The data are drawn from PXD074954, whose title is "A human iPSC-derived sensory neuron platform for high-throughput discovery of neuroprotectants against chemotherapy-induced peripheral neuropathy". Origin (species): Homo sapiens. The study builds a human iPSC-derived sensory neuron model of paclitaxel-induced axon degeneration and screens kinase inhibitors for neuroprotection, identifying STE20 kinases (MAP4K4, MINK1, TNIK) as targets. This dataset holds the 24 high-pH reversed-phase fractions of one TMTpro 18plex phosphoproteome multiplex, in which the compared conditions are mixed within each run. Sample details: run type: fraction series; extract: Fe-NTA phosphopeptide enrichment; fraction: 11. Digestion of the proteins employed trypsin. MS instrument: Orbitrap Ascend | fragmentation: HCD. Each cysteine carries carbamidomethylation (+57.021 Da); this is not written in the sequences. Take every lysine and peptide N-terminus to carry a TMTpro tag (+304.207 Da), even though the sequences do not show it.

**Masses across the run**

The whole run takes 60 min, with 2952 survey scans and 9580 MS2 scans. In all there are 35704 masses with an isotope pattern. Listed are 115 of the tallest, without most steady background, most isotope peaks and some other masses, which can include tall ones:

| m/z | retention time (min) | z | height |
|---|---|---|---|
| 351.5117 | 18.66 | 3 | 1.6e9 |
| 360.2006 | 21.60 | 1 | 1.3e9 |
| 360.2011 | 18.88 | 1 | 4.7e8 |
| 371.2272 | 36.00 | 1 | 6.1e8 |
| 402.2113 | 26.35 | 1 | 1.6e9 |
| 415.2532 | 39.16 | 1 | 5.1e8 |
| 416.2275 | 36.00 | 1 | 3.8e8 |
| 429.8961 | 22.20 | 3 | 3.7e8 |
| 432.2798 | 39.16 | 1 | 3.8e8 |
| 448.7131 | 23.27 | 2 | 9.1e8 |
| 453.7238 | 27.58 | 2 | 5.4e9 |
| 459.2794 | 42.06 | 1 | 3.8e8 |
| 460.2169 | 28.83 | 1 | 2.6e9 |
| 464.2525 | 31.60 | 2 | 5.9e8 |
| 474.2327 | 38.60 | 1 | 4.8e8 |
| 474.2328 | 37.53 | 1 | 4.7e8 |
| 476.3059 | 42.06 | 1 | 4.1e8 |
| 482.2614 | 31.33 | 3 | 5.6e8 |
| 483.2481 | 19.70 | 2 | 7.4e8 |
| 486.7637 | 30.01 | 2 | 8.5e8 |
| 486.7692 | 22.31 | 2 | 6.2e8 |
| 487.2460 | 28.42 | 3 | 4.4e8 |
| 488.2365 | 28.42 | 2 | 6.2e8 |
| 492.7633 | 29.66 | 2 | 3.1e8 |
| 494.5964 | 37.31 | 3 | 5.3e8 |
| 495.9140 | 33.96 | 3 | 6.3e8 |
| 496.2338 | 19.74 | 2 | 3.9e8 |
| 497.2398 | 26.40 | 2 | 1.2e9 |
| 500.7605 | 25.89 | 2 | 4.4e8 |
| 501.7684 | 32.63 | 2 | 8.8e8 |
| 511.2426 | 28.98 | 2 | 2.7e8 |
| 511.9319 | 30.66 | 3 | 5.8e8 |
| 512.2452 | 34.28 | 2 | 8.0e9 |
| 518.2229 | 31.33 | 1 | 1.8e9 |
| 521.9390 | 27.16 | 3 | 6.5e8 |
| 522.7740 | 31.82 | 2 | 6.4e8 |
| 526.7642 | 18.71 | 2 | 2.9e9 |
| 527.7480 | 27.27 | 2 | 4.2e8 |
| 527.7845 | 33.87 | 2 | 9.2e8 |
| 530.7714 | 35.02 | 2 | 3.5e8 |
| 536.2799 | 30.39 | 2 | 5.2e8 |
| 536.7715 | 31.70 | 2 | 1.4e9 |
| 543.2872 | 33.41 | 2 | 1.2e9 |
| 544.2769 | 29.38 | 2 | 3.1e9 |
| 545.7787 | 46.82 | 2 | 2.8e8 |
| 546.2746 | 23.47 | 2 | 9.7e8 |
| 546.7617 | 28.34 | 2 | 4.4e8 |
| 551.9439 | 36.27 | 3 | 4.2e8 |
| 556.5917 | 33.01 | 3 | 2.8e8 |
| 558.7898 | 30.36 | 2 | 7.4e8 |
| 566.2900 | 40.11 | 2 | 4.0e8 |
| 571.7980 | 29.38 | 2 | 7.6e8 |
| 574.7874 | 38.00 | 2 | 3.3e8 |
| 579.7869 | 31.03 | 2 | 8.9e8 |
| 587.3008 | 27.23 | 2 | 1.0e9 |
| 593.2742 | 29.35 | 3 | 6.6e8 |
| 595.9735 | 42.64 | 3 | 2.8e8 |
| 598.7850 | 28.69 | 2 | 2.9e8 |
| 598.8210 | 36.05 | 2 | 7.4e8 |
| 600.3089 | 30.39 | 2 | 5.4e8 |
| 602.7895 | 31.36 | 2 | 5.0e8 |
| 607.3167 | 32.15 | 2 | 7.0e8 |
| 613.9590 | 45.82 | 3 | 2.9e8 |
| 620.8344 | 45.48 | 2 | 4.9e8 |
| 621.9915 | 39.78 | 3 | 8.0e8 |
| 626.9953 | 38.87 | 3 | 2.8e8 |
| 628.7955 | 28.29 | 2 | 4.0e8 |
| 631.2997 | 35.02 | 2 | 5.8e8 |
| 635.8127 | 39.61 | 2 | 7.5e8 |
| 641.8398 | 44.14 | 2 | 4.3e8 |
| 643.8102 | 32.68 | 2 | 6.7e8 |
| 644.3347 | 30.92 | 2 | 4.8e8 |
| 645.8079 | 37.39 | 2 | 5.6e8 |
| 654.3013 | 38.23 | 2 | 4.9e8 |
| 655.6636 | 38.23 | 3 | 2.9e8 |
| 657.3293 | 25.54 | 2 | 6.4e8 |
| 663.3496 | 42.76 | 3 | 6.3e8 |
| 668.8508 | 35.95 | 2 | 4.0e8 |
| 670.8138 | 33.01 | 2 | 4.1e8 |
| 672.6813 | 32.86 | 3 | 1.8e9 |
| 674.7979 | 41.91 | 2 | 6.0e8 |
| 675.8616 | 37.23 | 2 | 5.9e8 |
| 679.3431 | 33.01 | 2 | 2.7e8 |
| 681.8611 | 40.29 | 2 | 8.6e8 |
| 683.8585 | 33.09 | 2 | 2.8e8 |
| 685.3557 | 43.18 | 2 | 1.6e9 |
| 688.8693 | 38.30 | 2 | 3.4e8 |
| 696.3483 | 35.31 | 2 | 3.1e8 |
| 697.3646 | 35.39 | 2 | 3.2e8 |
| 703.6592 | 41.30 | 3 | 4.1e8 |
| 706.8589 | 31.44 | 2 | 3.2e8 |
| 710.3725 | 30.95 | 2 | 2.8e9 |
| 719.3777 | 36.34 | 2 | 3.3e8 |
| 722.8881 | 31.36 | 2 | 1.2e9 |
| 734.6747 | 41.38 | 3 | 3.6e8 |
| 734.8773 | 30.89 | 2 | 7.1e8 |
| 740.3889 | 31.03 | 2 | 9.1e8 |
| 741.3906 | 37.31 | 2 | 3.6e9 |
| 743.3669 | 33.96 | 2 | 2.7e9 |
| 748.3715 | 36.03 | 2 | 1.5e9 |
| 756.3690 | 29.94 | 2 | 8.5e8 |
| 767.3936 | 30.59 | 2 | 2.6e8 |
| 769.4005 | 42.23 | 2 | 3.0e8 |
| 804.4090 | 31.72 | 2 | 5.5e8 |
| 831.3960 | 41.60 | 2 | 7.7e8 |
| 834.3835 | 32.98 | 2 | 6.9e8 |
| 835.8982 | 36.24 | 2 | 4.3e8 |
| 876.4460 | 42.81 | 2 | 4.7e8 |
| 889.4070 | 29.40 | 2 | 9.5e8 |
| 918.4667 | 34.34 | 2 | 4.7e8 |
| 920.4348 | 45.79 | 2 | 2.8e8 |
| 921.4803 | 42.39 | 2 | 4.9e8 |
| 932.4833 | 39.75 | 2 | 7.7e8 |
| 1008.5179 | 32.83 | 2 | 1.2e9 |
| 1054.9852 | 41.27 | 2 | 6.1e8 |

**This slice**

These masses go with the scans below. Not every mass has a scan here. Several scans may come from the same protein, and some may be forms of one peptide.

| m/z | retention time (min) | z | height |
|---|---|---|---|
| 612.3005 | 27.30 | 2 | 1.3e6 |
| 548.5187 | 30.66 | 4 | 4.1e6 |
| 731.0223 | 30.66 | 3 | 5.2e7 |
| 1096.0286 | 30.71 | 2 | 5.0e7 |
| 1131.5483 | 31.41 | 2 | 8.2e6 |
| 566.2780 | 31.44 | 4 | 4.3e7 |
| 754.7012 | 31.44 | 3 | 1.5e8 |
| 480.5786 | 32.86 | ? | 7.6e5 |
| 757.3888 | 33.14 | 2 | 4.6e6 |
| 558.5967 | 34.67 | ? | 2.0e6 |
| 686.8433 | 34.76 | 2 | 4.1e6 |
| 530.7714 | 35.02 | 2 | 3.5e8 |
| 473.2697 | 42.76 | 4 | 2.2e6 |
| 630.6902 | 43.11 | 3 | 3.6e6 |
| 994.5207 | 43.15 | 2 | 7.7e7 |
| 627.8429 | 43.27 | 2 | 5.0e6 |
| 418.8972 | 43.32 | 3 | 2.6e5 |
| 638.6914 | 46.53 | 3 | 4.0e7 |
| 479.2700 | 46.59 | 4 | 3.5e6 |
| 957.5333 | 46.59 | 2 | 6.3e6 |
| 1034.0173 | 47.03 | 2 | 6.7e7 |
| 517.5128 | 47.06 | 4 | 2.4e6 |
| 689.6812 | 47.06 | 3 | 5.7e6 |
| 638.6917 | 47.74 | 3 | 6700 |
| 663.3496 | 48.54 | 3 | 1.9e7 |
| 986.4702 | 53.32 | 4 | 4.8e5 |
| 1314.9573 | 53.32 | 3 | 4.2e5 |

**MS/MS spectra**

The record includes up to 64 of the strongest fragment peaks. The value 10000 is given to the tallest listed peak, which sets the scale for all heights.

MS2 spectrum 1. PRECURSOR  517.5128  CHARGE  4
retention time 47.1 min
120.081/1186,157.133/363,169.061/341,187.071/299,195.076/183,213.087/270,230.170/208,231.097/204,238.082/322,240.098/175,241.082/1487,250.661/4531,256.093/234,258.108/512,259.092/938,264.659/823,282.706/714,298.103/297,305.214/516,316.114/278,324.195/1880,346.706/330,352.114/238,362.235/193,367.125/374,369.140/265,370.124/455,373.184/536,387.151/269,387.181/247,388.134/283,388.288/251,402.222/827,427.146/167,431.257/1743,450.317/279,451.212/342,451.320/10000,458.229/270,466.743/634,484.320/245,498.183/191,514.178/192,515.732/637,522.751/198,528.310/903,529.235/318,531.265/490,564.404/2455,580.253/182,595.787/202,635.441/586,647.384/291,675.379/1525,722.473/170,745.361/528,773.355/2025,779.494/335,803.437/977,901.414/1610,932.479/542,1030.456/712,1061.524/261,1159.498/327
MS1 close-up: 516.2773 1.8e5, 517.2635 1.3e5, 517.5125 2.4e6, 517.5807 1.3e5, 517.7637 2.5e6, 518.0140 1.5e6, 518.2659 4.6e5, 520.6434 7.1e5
Possible identities:
1. GS[Phospho]PFQEEEGSALK, probability 99%
Matched peaks: {"451.32": "y1", "564.40": "y2", "282.71": "y2++", "635.44": "y3", "722.47": "y4", "779.49": "y5", "362.24": "b1", "529.24": "b2", "773.36": "b4", "901.41": "b5", "1030.46": "b6", "1159.50": "b7", "431.26": "b2-H3PO4", "528.31": "b3-H3PO4", "675.38": "b4-H3PO4", "803.44": "b5-H3PO4", "932.48": "b6-H3PO4", "1061.52": "b7-H3PO4", "745.36": "a4", "169.06": "int(EG-H2O)", "187.07": "int(EG)", "231.10": "int(EE-CO)", "240.10": "int(QE-H2O)", "241.08": "int(EE-H2O)", "258.11": "int(QE)", "259.09": "int(EE)", "298.10": "int(EEG-H2O)", "316.11": "int(EEG)", "369.14": "int(QEE-H2O)", "370.12": "int(EEE-H2O)", "373.18": "int(PFQ)", "387.15": "int(QEE)", "388.13": "int(EEE)", "120.08": "immonium F", "305.21": "cleaved tag"}

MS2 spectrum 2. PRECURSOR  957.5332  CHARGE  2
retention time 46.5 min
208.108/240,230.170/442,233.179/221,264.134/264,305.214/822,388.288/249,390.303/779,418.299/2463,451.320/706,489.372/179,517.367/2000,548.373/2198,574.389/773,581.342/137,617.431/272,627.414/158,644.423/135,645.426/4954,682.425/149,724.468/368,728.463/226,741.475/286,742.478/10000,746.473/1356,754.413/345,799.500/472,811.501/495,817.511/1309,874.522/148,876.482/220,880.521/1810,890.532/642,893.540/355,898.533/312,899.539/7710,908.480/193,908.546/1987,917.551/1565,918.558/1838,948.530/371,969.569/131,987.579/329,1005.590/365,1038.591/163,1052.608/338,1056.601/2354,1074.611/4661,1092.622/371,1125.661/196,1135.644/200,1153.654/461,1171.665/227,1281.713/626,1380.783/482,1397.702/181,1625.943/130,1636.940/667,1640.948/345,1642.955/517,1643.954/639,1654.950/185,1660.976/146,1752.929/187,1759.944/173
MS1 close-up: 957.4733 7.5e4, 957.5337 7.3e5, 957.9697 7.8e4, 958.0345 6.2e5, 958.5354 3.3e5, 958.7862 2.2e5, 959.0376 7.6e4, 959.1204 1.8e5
Possible identities:
1. LVGATATSS[Phospho]PPPK, probability 99%
Matched peaks: {"451.32": "y1", "548.37": "y2", "742.48": "y4", "1397.70": "y11", "418.30": "b1", "517.37": "b2", "574.39": "b3", "645.43": "b4", "746.47": "b5", "817.51": "b6", "918.56": "b7", "1005.59": "b8", "724.47": "y4-H2O", "811.50": "y5-H3PO4", "898.53": "y6-H3PO4", "627.41": "b4-H2O", "728.46": "b5-H2O", "799.50": "b6-H2O", "987.58": "b8-H2O", "1074.61": "b9-H3PO4", "1171.67": "b10-H3PO4", "390.30": "a1", "489.37": "a2", "617.43": "a4", "908.55": "parent-H3PO4++", "948.53": "parent-H2O++", "305.21": "cleaved tag"}

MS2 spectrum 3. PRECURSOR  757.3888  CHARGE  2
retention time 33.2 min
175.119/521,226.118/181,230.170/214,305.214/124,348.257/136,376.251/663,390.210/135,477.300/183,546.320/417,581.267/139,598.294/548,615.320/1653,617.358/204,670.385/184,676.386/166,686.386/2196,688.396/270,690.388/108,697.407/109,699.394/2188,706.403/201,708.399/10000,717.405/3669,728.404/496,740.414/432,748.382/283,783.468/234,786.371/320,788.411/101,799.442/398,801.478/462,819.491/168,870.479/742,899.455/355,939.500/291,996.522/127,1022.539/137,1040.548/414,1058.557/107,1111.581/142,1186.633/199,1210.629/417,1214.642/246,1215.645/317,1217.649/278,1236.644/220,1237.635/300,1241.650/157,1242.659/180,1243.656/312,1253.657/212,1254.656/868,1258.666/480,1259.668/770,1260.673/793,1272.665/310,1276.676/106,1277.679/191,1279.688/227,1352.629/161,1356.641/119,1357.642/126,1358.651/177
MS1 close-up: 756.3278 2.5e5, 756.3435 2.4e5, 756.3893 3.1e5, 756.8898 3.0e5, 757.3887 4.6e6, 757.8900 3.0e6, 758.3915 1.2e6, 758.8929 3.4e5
Possible identities:
1. ATS[Phospho]AALPQSQR, probability 99%
Matched peaks: {"175.12": "y1", "390.21": "y3", "615.32": "y5", "728.40": "y6", "799.44": "y7", "870.48": "y8", "376.25": "b1", "477.30": "b2", "786.37": "b5", "899.46": "b6", "598.29": "y5-NH3", "939.50": "y9-H3PO4", "1040.55": "y10-H3PO4", "546.32": "b3-H3PO4", "617.36": "b4-H3PO4", "688.40": "b5-H3PO4", "801.48": "b6-H3PO4", "348.26": "a1", "708.40": "parent-H3PO4++", "748.38": "parent-H2O++", "226.12": "int(PQ)", "305.21": "cleaved tag"}

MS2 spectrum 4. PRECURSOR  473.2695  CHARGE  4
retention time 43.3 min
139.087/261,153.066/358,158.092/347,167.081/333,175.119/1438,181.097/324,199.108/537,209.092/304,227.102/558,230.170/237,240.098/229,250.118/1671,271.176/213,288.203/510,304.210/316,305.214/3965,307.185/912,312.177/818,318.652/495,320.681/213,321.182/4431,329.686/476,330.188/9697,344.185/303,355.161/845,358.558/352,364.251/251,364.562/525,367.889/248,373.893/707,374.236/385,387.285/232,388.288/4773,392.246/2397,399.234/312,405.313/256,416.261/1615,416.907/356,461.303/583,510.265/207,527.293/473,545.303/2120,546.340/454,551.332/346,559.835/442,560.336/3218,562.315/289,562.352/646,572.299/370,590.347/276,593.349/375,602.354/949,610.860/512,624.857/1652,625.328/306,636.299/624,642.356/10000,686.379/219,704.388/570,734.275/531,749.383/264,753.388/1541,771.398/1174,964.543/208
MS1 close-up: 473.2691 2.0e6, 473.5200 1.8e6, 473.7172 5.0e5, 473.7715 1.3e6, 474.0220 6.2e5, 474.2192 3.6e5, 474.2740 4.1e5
Possible identities:
1. SES[Dehydrated]PKEPEQLR, probability 75%
2. S[Dehydrated]ESPKEPEQLR, probability 10%
These differ only in where the modification sits.
Matched peaks (top candidate): {"175.12": "y1", "288.20": "y2", "416.26": "y3", "545.30": "y4", "642.36": "y5", "771.40": "y6", "602.35": "y7++", "392.25": "b1", "560.34": "b5++", "624.86": "b6++", "158.09": "y1-NH3", "271.18": "y2-NH3", "399.23": "y3-NH3", "527.29": "y4-H2O", "625.33": "y5-NH3", "753.39": "y6-H2O", "593.35": "y7-H2O++", "572.30": "b3-H2O", "551.33": "b5-H2O++", "364.25": "a1", "562.32": "a3", "139.09": "int(S[Dehydrated]P-CO)", "167.08": "int(S[Dehydrated]P)", "199.11": "int(EP-CO)", "209.09": "int(EP-H2O)", "227.10": "int(EP)", "355.16": "int(PEQ)", "562.35": "int(KE)", "305.21": "cleaved tag"}

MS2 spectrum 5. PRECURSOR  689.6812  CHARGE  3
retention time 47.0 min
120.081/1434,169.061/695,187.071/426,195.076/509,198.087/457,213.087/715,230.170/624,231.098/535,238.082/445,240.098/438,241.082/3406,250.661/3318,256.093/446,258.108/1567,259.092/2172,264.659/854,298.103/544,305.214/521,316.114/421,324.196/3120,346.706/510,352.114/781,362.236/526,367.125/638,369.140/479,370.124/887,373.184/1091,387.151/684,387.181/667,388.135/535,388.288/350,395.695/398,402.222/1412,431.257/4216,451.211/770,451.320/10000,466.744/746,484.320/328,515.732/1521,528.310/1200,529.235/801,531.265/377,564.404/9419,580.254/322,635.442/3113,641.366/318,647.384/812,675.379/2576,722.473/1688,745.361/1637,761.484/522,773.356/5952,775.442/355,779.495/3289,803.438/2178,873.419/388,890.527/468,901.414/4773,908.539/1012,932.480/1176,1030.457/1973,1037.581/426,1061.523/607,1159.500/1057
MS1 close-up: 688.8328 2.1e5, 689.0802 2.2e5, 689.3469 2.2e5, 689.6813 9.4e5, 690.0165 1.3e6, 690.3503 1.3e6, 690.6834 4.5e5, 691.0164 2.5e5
The same neutral mass as scan 1, in a different charge state and at about the same time. Recurring here: scan 1's b5, b6, b7, y1, y2, y3, y4 and y5.
Possible identities:
1. GS[Phospho]PFQEEEGSALK, probability 99%
Matched peaks: {"451.32": "y1", "564.40": "y2", "635.44": "y3", "722.47": "y4", "779.50": "y5", "908.54": "y6", "1037.58": "y7", "362.24": "b1", "529.24": "b2", "773.36": "b4", "901.41": "b5", "1030.46": "b6", "1159.50": "b7", "761.48": "y5-H2O", "890.53": "y6-H2O", "431.26": "b2-H3PO4", "528.31": "b3-H3PO4", "675.38": "b4-H3PO4", "803.44": "b5-H3PO4", "932.48": "b6-H3PO4", "1061.52": "b7-H3PO4", "745.36": "a4", "873.42": "a5", "169.06": "int(EG-H2O)", "187.07": "int(EG)", "231.10": "int(EE-CO)", "240.10": "int(QE-H2O)", "241.08": "int(EE-H2O)", "258.11": "int(QE)", "259.09": "int(EE)", "298.10": "int(EEG-H2O)", "316.11": "int(EEG)", "369.14": "int(QEE-H2O)", "370.12": "int(EEE-H2O)", "373.18": "int(PFQ)", "387.15": "int(QEE)", "388.14": "int(EEE)", "120.08": "immonium F", "305.21": "cleaved tag"}

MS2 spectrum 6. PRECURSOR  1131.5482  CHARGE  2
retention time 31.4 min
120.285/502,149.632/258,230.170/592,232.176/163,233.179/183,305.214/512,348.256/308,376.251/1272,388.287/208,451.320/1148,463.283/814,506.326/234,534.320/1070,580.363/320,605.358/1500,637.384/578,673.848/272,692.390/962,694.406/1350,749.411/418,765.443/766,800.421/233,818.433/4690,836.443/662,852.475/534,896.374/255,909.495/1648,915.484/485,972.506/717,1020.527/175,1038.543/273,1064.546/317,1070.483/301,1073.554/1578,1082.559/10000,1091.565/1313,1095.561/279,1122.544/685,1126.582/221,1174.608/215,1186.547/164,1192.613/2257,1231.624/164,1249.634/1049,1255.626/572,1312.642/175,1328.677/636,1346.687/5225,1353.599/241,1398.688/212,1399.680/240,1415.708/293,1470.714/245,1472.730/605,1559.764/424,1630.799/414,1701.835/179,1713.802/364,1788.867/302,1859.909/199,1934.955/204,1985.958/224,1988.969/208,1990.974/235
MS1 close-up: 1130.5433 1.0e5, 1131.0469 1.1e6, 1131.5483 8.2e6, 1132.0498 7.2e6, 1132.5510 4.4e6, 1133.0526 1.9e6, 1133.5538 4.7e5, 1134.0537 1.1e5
Possible identities:
1. ASAASGS[Phospho]PGPGEGSAGGEK, probability 99%
Matched peaks: {"451.32": "y1", "580.36": "y2", "637.38": "y3", "694.41": "y4", "765.44": "y5", "852.48": "y6", "909.50": "y7", "1038.54": "y8", "1095.56": "y9", "1192.61": "y10", "1249.63": "y11", "1346.69": "y12", "673.85": "y12++", "376.25": "b1", "463.28": "b2", "534.32": "b3", "605.36": "b4", "692.39": "b5", "749.41": "b6", "1070.48": "b9", "1353.60": "b12", "1020.53": "y8-H2O", "1174.61": "y10-H2O", "1231.62": "y11-H2O", "1328.68": "y12-H2O", "1415.71": "y13-H3PO4", "1472.73": "y14-H3PO4", "1559.76": "y15-H3PO4", "1630.80": "y16-H3PO4", "1701.84": "y17-H3PO4", "1788.87": "y18-H3PO4", "818.43": "b7-H3PO4", "915.48": "b8-H3PO4", "972.51": "b9-H3PO4", "1126.58": "b11-H3PO4", "1255.63": "b12-H3PO4", "1312.64": "b13-H3PO4", "1399.68": "b14-H3PO4", "1470.71": "b15-H3PO4", "1713.80": "b18-H3PO4", "348.26": "a1", "506.33": "a3", "1082.56": "parent-H3PO4++", "1122.54": "parent-H2O++", "305.21": "cleaved tag"}

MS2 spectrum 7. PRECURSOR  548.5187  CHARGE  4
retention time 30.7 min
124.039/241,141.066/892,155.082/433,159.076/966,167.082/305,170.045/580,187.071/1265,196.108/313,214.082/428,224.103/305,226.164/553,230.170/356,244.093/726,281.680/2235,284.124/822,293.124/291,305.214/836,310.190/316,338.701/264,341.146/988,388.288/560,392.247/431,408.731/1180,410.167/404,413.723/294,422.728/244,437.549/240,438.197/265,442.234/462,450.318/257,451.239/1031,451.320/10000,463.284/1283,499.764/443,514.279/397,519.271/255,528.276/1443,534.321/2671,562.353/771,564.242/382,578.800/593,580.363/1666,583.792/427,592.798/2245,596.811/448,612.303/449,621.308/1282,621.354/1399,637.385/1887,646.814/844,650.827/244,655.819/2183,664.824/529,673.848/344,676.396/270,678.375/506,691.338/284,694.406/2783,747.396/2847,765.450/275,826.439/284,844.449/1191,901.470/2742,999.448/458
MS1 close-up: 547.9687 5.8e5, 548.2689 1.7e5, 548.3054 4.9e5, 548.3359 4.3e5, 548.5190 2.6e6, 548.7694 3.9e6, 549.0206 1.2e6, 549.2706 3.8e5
Relative to scan 6, the neutral mass is about 71.04 Da lighter. Recurring here: scan 6's y1, y2, y3, y4, y5 and y12++. Shifted by that mass: that scan's b2 to 392.25 (b1 here), b3 to 463.28 (b2 here), b4 to 534.32 (b3 here), b5 to 621.35 (b4 here), b6 to 678.38 (b5 here).
Possible identities:
1. SAASGS[Phospho]PGPGEGSAGGEK, probability 99%
Matched peaks: {"451.32": "y1", "226.16": "y1++", "580.36": "y2", "637.39": "y3", "694.41": "y4", "765.45": "y5", "596.81": "y10++", "673.85": "y12++", "392.25": "b1", "463.28": "b2", "534.32": "b3", "621.35": "b4", "678.38": "b5", "999.45": "b8", "562.35": "y2-H2O", "281.68": "y2-H2O++", "310.19": "y3-H2O++", "676.40": "y4-H2O", "338.70": "y4-H2O++", "747.40": "b6-H3PO4", "844.45": "b7-H3PO4", "901.47": "b8-H3PO4", "141.07": "int(AS-H2O)", "155.08": "int(PG)", "159.08": "int(AS)", "187.07": "int(GE)", "244.09": "int(GEG)", "284.12": "int(PGE)", "341.15": "int(GPGE)", "438.20": "int(PGPGE)", "305.21": "cleaved tag"}

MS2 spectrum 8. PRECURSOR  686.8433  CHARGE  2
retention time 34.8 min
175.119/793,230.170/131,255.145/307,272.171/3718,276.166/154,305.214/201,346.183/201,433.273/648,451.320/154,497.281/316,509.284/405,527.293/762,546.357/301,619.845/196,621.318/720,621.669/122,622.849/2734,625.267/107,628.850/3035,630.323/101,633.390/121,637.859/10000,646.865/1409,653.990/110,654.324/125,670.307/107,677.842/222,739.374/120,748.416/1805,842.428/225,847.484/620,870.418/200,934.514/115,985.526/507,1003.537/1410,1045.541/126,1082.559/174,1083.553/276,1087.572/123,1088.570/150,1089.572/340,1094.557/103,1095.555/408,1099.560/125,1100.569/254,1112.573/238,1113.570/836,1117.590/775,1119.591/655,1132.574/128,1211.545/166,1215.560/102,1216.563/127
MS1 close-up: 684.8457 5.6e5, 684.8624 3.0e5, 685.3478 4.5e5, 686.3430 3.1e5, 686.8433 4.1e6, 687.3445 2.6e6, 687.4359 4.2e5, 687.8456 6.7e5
Possible identities:
1. QLSDVSS[Phospho]PR, probability 99%
Matched peaks: {"175.12": "y1", "272.17": "y2", "625.27": "y5", "433.27": "b1", "546.36": "b2", "633.39": "b3", "748.42": "b4", "847.48": "b5", "934.51": "b6", "255.15": "y2-NH3", "527.29": "y5-H3PO4", "842.43": "y8-H3PO4", "1003.54": "b7-H3PO4", "637.86": "parent-H3PO4++", "677.84": "parent-H2O++", "305.21": "cleaved tag"}

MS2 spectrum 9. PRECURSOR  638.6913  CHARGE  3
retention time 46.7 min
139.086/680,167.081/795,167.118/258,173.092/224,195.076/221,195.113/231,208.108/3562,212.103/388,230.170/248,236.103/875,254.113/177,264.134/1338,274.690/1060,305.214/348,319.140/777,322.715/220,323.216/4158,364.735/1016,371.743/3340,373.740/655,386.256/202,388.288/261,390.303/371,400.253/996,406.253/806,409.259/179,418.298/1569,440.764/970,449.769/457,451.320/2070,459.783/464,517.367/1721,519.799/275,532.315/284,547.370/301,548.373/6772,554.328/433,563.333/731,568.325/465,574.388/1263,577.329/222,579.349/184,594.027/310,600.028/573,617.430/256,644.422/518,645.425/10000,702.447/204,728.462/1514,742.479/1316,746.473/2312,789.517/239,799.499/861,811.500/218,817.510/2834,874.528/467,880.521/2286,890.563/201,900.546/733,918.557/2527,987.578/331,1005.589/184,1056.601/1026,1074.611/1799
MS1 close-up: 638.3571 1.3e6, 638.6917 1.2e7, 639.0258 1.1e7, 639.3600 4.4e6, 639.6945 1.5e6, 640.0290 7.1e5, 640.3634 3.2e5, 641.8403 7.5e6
The same neutral mass as scan 2, at another charge and at about the same time. The peaks in common include scan 2's b4, b5, b6, b7, b8, y1, y2 and y4.
Possible identities:
1. LVGATATSS[Phospho]PPPK, probability 99%
Matched peaks: {"451.32": "y1", "548.37": "y2", "274.69": "y2++", "323.22": "y3++", "742.48": "y4", "371.74": "y4++", "418.30": "b1", "517.37": "b2", "574.39": "b3", "645.43": "b4", "746.47": "b5", "817.51": "b6", "918.56": "b7", "1005.59": "b8", "811.50": "y5-H3PO4", "406.25": "y5-H3PO4++", "449.77": "y6-H3PO4++", "728.46": "b5-H2O", "799.50": "b6-H2O", "900.55": "b7-H2O", "987.58": "b8-H2O", "1074.61": "b9-H3PO4", "390.30": "a1", "617.43": "a4", "789.52": "a6", "890.56": "a7", "167.12": "int(PP-CO)", "173.09": "int(AT)", "195.11": "int(PP)", "305.21": "cleaved tag"}

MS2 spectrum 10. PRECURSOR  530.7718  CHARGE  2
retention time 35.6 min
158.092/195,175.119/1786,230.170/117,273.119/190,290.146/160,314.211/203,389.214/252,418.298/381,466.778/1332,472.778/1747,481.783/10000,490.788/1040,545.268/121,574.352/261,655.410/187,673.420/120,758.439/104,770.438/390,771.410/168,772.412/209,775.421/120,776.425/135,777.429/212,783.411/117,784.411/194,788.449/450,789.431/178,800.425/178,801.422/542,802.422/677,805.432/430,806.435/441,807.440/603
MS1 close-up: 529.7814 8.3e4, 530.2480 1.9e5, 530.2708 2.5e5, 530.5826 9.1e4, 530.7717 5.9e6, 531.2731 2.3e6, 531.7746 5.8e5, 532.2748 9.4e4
Possible identities: unassigned

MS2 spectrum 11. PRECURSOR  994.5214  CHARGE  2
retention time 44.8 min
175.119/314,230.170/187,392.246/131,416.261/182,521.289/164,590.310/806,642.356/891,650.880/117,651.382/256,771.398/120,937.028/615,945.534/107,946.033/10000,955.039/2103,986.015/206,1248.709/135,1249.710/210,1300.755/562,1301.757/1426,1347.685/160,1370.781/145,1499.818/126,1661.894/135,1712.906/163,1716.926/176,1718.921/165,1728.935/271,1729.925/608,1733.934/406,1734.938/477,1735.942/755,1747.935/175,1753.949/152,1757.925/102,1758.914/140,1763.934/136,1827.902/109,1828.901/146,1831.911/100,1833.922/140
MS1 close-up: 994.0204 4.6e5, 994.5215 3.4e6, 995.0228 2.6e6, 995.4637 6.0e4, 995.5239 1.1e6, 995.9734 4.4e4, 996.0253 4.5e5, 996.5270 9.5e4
Possible identities:
1. SES[Phospho]PKEPEQLR, probability 99%
Matched peaks: {"175.12": "y1", "416.26": "y3", "642.36": "y5", "771.40": "y6", "1300.76": "y8", "650.88": "y8++", "392.25": "b1", "521.29": "b2", "590.31": "b3-H3PO4", "1248.71": "b6-H3PO4", "945.53": "parent-H3PO4++", "986.02": "parent-NH3++"}

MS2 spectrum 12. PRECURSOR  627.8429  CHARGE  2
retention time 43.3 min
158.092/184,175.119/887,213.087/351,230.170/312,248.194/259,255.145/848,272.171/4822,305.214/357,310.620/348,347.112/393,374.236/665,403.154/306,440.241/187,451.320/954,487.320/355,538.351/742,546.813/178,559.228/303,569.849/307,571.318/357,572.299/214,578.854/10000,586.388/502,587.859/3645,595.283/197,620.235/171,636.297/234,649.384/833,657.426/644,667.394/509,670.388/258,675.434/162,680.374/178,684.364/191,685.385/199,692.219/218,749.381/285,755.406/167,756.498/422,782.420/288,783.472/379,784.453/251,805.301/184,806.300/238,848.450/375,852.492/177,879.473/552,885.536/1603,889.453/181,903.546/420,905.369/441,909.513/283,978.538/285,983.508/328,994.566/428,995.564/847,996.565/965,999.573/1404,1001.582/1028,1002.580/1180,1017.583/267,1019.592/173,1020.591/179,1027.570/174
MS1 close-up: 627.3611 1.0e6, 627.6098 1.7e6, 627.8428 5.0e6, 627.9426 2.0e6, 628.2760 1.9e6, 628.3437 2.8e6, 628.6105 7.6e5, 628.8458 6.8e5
Possible identities:
1. S[Phospho]IVAVEPR, probability 99%
Matched peaks: {"175.12": "y1", "272.17": "y2", "571.32": "y5", "670.39": "y6", "783.47": "y7", "684.36": "b3", "755.41": "b4", "983.51": "b6", "158.09": "y1-NH3", "255.15": "y2-NH3", "487.32": "b2-H3PO4", "586.39": "b3-H3PO4", "657.43": "b4-H3PO4", "756.50": "b5-H3PO4", "885.54": "b6-H3PO4", "578.85": "parent-H3PO4++", "305.21": "cleaved tag"}

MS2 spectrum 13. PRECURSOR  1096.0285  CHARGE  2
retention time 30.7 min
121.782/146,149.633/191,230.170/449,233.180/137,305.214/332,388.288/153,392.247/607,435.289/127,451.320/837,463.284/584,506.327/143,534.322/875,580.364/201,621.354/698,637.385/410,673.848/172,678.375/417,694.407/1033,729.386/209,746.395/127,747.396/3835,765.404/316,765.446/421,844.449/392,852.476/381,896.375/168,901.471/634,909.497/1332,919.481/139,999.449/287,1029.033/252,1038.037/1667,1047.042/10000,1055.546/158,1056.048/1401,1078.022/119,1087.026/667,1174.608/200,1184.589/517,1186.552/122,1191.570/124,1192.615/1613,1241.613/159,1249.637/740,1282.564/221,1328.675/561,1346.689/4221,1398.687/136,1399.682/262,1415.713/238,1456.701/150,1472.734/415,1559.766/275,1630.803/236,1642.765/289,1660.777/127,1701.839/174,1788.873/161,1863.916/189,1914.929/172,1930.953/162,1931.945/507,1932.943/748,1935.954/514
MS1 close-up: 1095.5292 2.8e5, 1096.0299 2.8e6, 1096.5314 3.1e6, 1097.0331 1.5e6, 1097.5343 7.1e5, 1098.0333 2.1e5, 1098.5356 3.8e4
The same neutral mass as scan 7, in a different charge state and at about the same time. Shared peaks include that scan's b5, b8, y1, y2, y3, y4, y5 and y12++.
Possible identities:
1. SAASGS[Phospho]PGPGEGSAGGEK, probability 99%
Matched peaks: {"451.32": "y1", "580.36": "y2", "637.39": "y3", "694.41": "y4", "765.45": "y5", "852.48": "y6", "909.50": "y7", "1192.62": "y10", "1249.64": "y11", "1346.69": "y12", "673.85": "y12++", "392.25": "b1", "463.28": "b2", "534.32": "b3", "621.35": "b4", "678.38": "b5", "999.45": "b8", "1282.56": "b11", "1174.61": "y10-H2O", "1328.68": "y12-H2O", "1415.71": "y13-H3PO4", "1472.73": "y14-H3PO4", "1559.77": "y15-H3PO4", "1630.80": "y16-H3PO4", "1701.84": "y17-H3PO4", "747.40": "b6-H3PO4", "844.45": "b7-H3PO4", "901.47": "b8-H3PO4", "1055.55": "b10-H3PO4", "1184.59": "b11-H3PO4", "1241.61": "b12-H3PO4", "1399.68": "b14-H3PO4", "1456.70": "b15-H3PO4", "1642.77": "b17-H3PO4", "435.29": "a2", "506.33": "a3", "1047.04": "parent-H3PO4++", "1087.03": "parent-H2O++", "305.21": "cleaved tag"}

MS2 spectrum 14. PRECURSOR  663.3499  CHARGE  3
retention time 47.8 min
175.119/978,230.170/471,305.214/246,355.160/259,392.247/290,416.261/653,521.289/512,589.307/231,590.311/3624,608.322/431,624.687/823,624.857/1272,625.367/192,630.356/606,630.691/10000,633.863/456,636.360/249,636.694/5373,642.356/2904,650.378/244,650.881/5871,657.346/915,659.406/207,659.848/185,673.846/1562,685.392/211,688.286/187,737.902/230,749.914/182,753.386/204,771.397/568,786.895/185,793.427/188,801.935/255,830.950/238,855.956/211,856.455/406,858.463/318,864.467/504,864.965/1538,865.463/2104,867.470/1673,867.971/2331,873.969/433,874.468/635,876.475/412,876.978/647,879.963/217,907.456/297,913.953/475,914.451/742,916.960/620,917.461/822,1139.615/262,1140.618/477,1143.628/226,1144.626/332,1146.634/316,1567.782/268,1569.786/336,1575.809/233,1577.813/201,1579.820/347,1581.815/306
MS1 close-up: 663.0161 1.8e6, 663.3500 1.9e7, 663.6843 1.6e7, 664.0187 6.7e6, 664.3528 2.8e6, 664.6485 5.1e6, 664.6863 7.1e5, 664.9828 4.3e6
Same neutral mass as scan 11, in a different charge state, but 3 min later. The peaks in common include that scan's b1, b2, y1, y3, y5, y6 and y8++.
Possible identities:
1. SES[Phospho]PKEPEQLR, probability 99%
Matched peaks: {"175.12": "y1", "416.26": "y3", "642.36": "y5", "771.40": "y6", "650.88": "y8++", "392.25": "b1", "521.29": "b2", "688.29": "b3", "673.85": "b6++", "786.90": "b8++", "907.46": "b10++", "753.39": "y6-H2O", "685.39": "y9-H3PO4++", "749.91": "y10-H3PO4++", "590.31": "b3-H3PO4", "624.86": "b6-H3PO4++", "737.90": "b8-H3PO4++", "801.94": "b9-H3PO4++", "630.69": "parent-H3PO4+++", "657.35": "parent-H2O+++", "355.16": "int(PEQ)", "659.41": "int(PKE)", "305.21": "cleaved tag"}

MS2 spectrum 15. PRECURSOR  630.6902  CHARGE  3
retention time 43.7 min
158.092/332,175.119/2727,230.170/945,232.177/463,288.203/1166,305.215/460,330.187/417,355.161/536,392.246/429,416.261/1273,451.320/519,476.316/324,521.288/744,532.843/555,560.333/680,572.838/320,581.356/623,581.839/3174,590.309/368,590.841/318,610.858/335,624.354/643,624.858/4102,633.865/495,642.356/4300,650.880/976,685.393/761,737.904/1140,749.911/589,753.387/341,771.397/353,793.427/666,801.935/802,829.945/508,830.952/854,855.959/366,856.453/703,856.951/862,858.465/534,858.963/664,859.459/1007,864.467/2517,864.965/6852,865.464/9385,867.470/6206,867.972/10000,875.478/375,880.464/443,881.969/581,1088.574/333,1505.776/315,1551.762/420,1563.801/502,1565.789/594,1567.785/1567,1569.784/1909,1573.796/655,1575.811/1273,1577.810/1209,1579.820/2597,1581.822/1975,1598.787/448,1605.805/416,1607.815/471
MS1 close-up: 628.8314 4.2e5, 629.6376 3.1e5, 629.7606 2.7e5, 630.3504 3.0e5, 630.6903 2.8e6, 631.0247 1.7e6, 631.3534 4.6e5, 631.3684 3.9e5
Compared with scan 14, this peptide measures about 97.98 Da lighter. Recurring here: that scan's b1, b2, y1, y3, y5, y6 and y8++. Shifted by that mass, divided by the ion's charge: that scan's b3 to 590.31, b6++ to 624.86, b8++ to 737.90.
Possible identities:
1. SES[Dehydrated]PKEPEQLR, probability 90%
Matched peaks: {"175.12": "y1", "288.20": "y2", "416.26": "y3", "642.36": "y5", "771.40": "y6", "650.88": "y8++", "685.39": "y9++", "749.91": "y10++", "392.25": "b1", "521.29": "b2", "590.31": "b3", "560.33": "b5++", "624.86": "b6++", "737.90": "b8++", "801.94": "b9++", "158.09": "y1-NH3", "753.39": "y6-H2O", "793.43": "b9-NH3++", "355.16": "int(PEQ)", "305.22": "cleaved tag"}

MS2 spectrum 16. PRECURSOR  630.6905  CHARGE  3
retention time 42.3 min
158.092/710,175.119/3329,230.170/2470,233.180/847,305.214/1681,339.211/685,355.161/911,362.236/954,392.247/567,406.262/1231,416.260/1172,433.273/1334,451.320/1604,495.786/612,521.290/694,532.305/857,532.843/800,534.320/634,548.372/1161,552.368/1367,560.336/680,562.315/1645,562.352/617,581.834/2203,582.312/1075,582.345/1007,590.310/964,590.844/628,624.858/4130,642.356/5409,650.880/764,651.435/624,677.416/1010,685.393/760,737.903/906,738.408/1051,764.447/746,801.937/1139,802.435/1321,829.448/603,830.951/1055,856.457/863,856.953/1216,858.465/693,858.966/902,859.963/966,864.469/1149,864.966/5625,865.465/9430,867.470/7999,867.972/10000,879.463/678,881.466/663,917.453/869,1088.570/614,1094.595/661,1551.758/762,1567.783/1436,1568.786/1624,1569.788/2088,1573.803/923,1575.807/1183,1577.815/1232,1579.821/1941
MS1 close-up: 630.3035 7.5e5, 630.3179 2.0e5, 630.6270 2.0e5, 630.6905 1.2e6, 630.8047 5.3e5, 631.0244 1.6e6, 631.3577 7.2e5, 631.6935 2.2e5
The same precursor as scan 15. Shared peaks include scan 15's b6++, b8++, b9++, y1, y3, y5, y8++ and y9++.
Possible identities:
1. SES[Dehydrated]PKEPEQLR, probability 90%
Matched peaks: {"175.12": "y1", "416.26": "y3", "642.36": "y5", "650.88": "y8++", "685.39": "y9++", "392.25": "b1", "521.29": "b2", "590.31": "b3", "560.34": "b5++", "624.86": "b6++", "737.90": "b8++", "801.94": "b9++", "158.09": "y1-NH3", "562.32": "a3", "355.16": "int(PEQ)", "305.21": "cleaved tag", "738.41": "b8++ M+1", "802.44": "b9++ M+1"}

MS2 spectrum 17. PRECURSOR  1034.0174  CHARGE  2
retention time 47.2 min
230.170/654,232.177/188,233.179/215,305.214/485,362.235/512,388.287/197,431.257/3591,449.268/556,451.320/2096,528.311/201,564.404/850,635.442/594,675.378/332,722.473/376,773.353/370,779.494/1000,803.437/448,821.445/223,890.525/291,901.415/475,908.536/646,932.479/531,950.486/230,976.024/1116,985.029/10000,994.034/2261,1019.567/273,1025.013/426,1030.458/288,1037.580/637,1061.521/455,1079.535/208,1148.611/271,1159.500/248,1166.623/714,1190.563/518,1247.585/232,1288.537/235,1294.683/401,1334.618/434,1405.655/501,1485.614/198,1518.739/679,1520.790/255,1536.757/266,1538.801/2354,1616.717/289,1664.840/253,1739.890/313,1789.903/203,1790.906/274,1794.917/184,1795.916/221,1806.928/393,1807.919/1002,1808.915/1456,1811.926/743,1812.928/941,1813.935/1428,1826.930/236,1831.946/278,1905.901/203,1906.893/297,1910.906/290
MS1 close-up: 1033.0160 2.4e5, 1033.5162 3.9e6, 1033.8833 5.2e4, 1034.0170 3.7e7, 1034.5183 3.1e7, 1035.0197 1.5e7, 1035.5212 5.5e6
Same neutral mass as scan 5, at another charge and at about the same time. Shared peaks include that scan's b7, y1, y2, y3, y4, y5, y6 and y7.
Possible identities:
1. GS[Phospho]PFQEEEGSALK, probability 99%
Matched peaks: {"451.32": "y1", "564.40": "y2", "635.44": "y3", "722.47": "y4", "779.49": "y5", "908.54": "y6", "1037.58": "y7", "1166.62": "y8", "1294.68": "y9", "1538.80": "y11", "362.24": "b1", "773.35": "b4", "901.42": "b5", "1030.46": "b6", "1159.50": "b7", "1288.54": "b8", "1616.72": "b12", "890.53": "y6-H2O", "1019.57": "y7-H2O", "1148.61": "y8-H2O", "1520.79": "y11-H2O", "431.26": "b2-H3PO4", "528.31": "b3-H3PO4", "675.38": "b4-H3PO4", "803.44": "b5-H3PO4", "932.48": "b6-H3PO4", "1061.52": "b7-H3PO4", "1190.56": "b8-H3PO4", "1247.59": "b9-H3PO4", "1334.62": "b10-H3PO4", "1405.66": "b11-H3PO4", "1485.61": "b11-H2O", "1518.74": "b12-H3PO4", "985.03": "parent-H3PO4++", "1025.01": "parent-H2O++", "305.21": "cleaved tag"}

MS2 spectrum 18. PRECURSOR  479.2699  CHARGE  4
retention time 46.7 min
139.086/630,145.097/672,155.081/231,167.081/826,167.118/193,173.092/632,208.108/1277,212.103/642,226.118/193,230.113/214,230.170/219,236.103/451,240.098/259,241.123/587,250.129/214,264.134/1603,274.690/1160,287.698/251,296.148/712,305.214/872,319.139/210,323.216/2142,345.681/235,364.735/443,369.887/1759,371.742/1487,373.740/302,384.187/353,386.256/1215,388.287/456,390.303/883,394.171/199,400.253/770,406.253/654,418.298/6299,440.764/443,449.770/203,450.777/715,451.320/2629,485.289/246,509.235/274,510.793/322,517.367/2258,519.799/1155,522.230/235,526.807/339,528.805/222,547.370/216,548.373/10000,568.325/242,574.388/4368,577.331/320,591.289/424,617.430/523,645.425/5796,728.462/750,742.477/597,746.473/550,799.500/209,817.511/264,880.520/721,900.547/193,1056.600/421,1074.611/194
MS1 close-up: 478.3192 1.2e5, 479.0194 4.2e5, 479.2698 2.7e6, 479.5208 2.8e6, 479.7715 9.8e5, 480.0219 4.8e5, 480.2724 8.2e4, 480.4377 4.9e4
Same neutral mass as scan 2, in a different charge state and at about the same time. Shared peaks include scan 2's b2, b3, b4, b5, b6, y1, y2 and y4.
Possible identities:
1. LVGATATSS[Phospho]PPPK, probability 90%
Matched peaks: {"451.32": "y1", "548.37": "y2", "274.69": "y2++", "323.22": "y3++", "742.48": "y4", "371.74": "y4++", "418.30": "b1", "517.37": "b2", "574.39": "b3", "645.43": "b4", "746.47": "b5", "817.51": "b6", "406.25": "y5-H3PO4++", "449.77": "y6-H3PO4++", "728.46": "b5-H2O", "799.50": "b6-H2O", "900.55": "b7-H2O", "1074.61": "b9-H3PO4", "390.30": "a1", "617.43": "a4", "145.10": "int(AT-CO)", "155.08": "int(AT-H2O)", "173.09": "int(AT)", "212.10": "int(GAT-H2O)", "230.11": "int(GAT)", "305.21": "cleaved tag"}

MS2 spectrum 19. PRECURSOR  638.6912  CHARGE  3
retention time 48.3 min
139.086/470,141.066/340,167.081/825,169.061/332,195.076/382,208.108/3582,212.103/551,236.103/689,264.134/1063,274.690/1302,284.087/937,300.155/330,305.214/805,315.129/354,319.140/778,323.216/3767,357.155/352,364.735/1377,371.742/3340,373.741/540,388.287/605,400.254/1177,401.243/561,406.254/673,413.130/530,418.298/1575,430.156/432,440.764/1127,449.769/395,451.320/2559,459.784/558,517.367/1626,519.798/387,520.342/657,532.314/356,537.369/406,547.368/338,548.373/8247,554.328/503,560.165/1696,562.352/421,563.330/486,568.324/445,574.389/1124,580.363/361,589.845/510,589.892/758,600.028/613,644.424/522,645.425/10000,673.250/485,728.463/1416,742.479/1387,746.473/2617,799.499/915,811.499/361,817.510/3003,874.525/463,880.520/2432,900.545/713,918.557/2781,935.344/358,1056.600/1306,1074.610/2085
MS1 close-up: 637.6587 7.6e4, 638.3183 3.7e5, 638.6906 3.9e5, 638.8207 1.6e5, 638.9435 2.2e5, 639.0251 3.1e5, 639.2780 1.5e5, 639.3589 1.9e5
Same neutral mass as scan 2, at another charge, but 2 min later. The peaks in common include that scan's b3, b4, b5, b6, b7, y1, y2 and y4.
Possible identities:
1. LVGATATSS[Phospho]PPPK, probability 98%
Matched peaks: {"451.32": "y1", "548.37": "y2", "274.69": "y2++", "323.22": "y3++", "742.48": "y4", "371.74": "y4++", "418.30": "b1", "517.37": "b2", "574.39": "b3", "645.43": "b4", "746.47": "b5", "817.51": "b6", "918.56": "b7", "811.50": "y5-H3PO4", "406.25": "y5-H3PO4++", "449.77": "y6-H3PO4++", "728.46": "b5-H2O", "799.50": "b6-H2O", "900.55": "b7-H2O", "1074.61": "b9-H3PO4", "305.21": "cleaved tag"}

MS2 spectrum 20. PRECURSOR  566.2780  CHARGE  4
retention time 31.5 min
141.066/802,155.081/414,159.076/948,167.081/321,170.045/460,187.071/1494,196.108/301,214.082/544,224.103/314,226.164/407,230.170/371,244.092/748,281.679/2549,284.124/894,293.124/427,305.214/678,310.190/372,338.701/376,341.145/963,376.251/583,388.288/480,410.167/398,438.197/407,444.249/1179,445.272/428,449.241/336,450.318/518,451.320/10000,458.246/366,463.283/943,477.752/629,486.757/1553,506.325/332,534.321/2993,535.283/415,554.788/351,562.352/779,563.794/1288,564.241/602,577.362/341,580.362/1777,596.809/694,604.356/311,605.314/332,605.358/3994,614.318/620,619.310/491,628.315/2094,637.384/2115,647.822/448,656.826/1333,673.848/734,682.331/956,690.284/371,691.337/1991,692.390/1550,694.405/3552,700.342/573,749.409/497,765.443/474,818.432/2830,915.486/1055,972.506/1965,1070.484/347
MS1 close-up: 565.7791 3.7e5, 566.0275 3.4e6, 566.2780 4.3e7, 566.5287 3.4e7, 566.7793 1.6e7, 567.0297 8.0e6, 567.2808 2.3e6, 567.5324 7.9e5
The same neutral mass as scan 6, in a different charge state and at about the same time. The peaks in common include that scan's b6, b9, y1, y2, y3, y4, y5 and y12++.
Possible identities:
1. ASAASGS[Phospho]PGPGEGSAGGEK, probability 99%
Matched peaks: {"451.32": "y1", "226.16": "y1++", "580.36": "y2", "637.38": "y3", "694.41": "y4", "765.44": "y5", "596.81": "y10++", "673.85": "y12++", "376.25": "b1", "463.28": "b2", "534.32": "b3", "605.36": "b4", "692.39": "b5", "749.41": "b6", "1070.48": "b9", "562.35": "y2-H2O", "281.68": "y2-H2O++", "310.19": "y3-H2O++", "338.70": "y4-H2O++", "445.27": "b2-H2O", "818.43": "b7-H3PO4", "915.49": "b8-H3PO4", "972.51": "b9-H3PO4", "506.33": "a3", "577.36": "a4", "141.07": "int(SA-H2O)", "155.08": "int(PG)", "159.08": "int(SA)", "187.07": "int(GE)", "244.09": "int(GEG)", "284.12": "int(PGE)", "341.15": "int(GPGE)", "438.20": "int(PGPGE)", "305.21": "cleaved tag"}

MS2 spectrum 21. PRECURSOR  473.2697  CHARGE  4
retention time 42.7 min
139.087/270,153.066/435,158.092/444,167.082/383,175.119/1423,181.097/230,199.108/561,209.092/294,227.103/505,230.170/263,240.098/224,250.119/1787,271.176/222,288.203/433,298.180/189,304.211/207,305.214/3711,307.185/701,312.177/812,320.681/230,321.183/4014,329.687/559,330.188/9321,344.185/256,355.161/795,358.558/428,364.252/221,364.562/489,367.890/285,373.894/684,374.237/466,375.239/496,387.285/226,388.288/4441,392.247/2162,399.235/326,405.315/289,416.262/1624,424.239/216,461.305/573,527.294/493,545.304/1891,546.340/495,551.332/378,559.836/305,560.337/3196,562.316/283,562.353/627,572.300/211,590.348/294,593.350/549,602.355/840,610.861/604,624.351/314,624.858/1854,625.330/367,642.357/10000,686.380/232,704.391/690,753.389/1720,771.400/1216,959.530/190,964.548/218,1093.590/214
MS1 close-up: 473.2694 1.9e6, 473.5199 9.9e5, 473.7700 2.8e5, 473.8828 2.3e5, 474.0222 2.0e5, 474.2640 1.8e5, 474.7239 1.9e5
Same neutral mass as scan 16, at another charge and at about the same time. Shared peaks include scan 16's b1, b5++, b6++, y1, y3 and y5.
Possible identities:
1. SES[Dehydrated]PKEPEQLR, probability 75%
2. S[Dehydrated]ESPKEPEQLR, probability 10%
These differ only in where the modification sits.
Matched peaks (top candidate): {"175.12": "y1", "288.20": "y2", "416.26": "y3", "545.30": "y4", "642.36": "y5", "771.40": "y6", "602.36": "y7++", "392.25": "b1", "560.34": "b5++", "624.86": "b6++", "158.09": "y1-NH3", "271.18": "y2-NH3", "399.24": "y3-NH3", "527.29": "y4-H2O", "624.35": "y5-H2O", "625.33": "y5-NH3", "753.39": "y6-H2O", "593.35": "y7-H2O++", "572.30": "b3-H2O", "551.33": "b5-H2O++", "364.25": "a1", "562.32": "a3", "139.09": "int(S[Dehydrated]P-CO)", "167.08": "int(S[Dehydrated]P)", "199.11": "int(EP-CO)", "209.09": "int(EP-H2O)", "227.10": "int(EP)", "355.16": "int(PEQ)", "562.35": "int(KE)", "305.21": "cleaved tag"}

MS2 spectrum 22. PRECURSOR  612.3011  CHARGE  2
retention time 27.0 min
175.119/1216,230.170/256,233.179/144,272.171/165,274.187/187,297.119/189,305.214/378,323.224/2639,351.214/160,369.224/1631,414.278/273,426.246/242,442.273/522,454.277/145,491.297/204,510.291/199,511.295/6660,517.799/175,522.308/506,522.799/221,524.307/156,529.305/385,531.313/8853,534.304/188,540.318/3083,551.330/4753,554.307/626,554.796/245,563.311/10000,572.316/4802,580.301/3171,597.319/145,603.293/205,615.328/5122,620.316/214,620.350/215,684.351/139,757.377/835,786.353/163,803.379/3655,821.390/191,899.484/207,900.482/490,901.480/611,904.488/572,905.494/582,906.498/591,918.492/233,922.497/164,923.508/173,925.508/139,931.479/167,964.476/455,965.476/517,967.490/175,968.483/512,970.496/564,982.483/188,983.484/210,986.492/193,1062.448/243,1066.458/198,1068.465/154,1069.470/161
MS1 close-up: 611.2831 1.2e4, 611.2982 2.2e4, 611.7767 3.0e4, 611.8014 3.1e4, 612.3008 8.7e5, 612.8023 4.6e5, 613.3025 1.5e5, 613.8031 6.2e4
Possible identities:
1. HS[Phospho]PPM[Oxidation]VR, probability 98%
Matched peaks: {"175.12": "y1", "274.19": "y2", "615.33": "y5", "442.27": "b1", "803.38": "b4", "454.28": "y4-CH4SO", "551.33": "y5-CH4SO", "684.35": "y6-H3PO4", "511.30": "b2-H3PO4", "414.28": "a1", "563.31": "parent-H3PO4++", "580.30": "parent-CH4SO++", "603.29": "parent-H2O++", "305.21": "cleaved tag"}

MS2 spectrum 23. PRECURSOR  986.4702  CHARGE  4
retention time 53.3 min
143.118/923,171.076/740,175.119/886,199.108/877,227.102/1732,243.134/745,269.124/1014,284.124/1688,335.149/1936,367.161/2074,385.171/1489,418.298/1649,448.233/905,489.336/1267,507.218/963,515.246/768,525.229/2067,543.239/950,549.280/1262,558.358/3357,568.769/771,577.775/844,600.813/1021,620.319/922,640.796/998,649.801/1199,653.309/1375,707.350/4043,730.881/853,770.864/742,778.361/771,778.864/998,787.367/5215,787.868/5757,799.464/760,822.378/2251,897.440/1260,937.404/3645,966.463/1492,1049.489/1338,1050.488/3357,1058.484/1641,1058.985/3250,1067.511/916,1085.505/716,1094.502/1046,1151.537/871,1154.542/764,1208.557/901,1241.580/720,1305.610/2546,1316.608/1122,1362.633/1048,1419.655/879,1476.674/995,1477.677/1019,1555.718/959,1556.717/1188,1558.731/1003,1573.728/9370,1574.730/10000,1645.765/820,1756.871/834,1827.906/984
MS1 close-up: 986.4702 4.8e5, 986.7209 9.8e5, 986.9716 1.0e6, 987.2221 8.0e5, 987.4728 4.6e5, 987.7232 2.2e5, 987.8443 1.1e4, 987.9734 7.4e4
Possible identities:
1. LAS[Phospho]PSGSTSSGLEVVAPEGTSAPGGGPGTLDDSATICR, probability 95%
Matched peaks: {"175.12": "y1", "335.15": "y2", "448.23": "y3", "549.28": "y4", "620.32": "y5", "707.35": "y6", "822.38": "y7", "937.40": "y8", "1050.49": "y9", "1151.54": "y10", "1208.56": "y11", "1305.61": "y12", "653.31": "y12++", "1362.63": "y13", "1419.66": "y14", "1476.67": "y15", "1573.73": "y16", "787.37": "y16++", "1058.48": "y22++", "418.30": "b1", "489.34": "b2", "897.44": "b6", "1316.61": "b11", "1558.73": "b13", "1756.87": "b15", "1827.91": "b16", "1555.72": "y16-H2O", "778.36": "y16-H2O++", "1049.49": "y22-H2O++", "558.36": "b3-H3PO4", "799.46": "b6-H3PO4", "966.46": "b7-H2O", "1067.51": "b8-H2O", "1154.54": "b9-H2O", "1241.58": "b10-H2O", "199.11": "int(PE-CO)", "227.10": "int(PE)", "243.13": "int(LE)", "269.12": "int(PGGG)", "284.12": "int(PEG)", "385.17": "int(PEGT)", "543.24": "int(PEGTSA)", "778.86": "y16-H2O++ M+1", "787.87": "y16++ M+1", "1058.99": "y22++ M+1", "1477.68": "y15 M+1", "1556.72": "y16-H2O M+1", "1574.73": "y16 M+1"}

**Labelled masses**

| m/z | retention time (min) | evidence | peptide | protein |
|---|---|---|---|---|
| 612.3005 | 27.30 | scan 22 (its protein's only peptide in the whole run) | HS[Phospho]PPM[Oxidation]VR | PRPSAP2 (rests on one peptide) |
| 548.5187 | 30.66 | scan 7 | SAASGS[Phospho]PGPGEGSAGGEK | TRIM28 |
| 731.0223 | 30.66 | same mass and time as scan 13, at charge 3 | SAASGS[Phospho]PGPGEGSAGGEK | TRIM28 |
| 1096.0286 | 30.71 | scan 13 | SAASGS[Phospho]PGPGEGSAGGEK | TRIM28 |
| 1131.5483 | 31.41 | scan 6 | ASAASGS[Phospho]PGPGEGSAGGEK | TRIM28 |
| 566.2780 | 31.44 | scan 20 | ASAASGS[Phospho]PGPGEGSAGGEK | TRIM28 |
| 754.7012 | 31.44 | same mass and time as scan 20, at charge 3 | ASAASGS[Phospho]PGPGEGSAGGEK | TRIM28 |
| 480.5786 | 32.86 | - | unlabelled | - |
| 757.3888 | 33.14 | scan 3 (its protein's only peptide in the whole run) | ATS[Phospho]AALPQSQR | FRMD4A (rests on one peptide) |
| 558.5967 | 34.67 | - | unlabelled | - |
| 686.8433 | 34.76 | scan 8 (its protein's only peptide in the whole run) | QLSDVSS[Phospho]PR | RAI14 (rests on one peptide) |
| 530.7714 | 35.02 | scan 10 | unlabelled | - |
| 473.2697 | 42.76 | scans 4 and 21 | SES[Dehydrated]PKEPEQLR (site uncertain) | HNRNPA1 (or a close relative) |
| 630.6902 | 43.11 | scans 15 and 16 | SES[Dehydrated]PKEPEQLR | HNRNPA1 (or a close relative) |
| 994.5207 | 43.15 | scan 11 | SES[Phospho]PKEPEQLR | HNRNPA1 (or a close relative) |
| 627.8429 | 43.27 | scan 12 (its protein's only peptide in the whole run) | S[Phospho]IVAVEPR | ZMYM4 (rests on one peptide) |
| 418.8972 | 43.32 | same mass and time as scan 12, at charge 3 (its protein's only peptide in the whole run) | S[Phospho]IVAVEPR | ZMYM4 (rests on one peptide) |
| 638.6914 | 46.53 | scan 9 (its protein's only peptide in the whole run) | LVGATATSS[Phospho]PPPK | FYTTD1 (rests on one peptide) |
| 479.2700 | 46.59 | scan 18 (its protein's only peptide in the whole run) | LVGATATSS[Phospho]PPPK | FYTTD1 (rests on one peptide) |
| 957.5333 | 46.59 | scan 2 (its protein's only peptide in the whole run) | LVGATATSS[Phospho]PPPK | FYTTD1 (rests on one peptide) |
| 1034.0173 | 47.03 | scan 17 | GS[Phospho]PFQEEEGSALK | NES |
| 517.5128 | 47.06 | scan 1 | GS[Phospho]PFQEEEGSALK | NES |
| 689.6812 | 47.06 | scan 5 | GS[Phospho]PFQEEEGSALK | NES |
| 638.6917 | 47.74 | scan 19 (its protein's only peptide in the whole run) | LVGATATSS[Phospho]PPPK | FYTTD1 (rests on one peptide) |
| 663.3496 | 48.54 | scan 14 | SES[Phospho]PKEPEQLR | HNRNPA1 (or a close relative) |
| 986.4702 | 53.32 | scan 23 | LAS[Phospho]PSGSTSSGLEVVAPEGTSAPGGGPGTLDDSATICR | TRIM28 |
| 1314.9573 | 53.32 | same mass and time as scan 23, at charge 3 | LAS[Phospho]PSGSTSSGLEVVAPEGTSAPGGGPGTLDDSATICR | TRIM28 |

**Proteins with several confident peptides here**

- Scans 6, 7, 13, 20 and 23: 3 peptides of Transcription intermediary factor 1-beta (TRIM28, Q13263). These scans cover residues 13-31 and 592-629 of its 835 residues.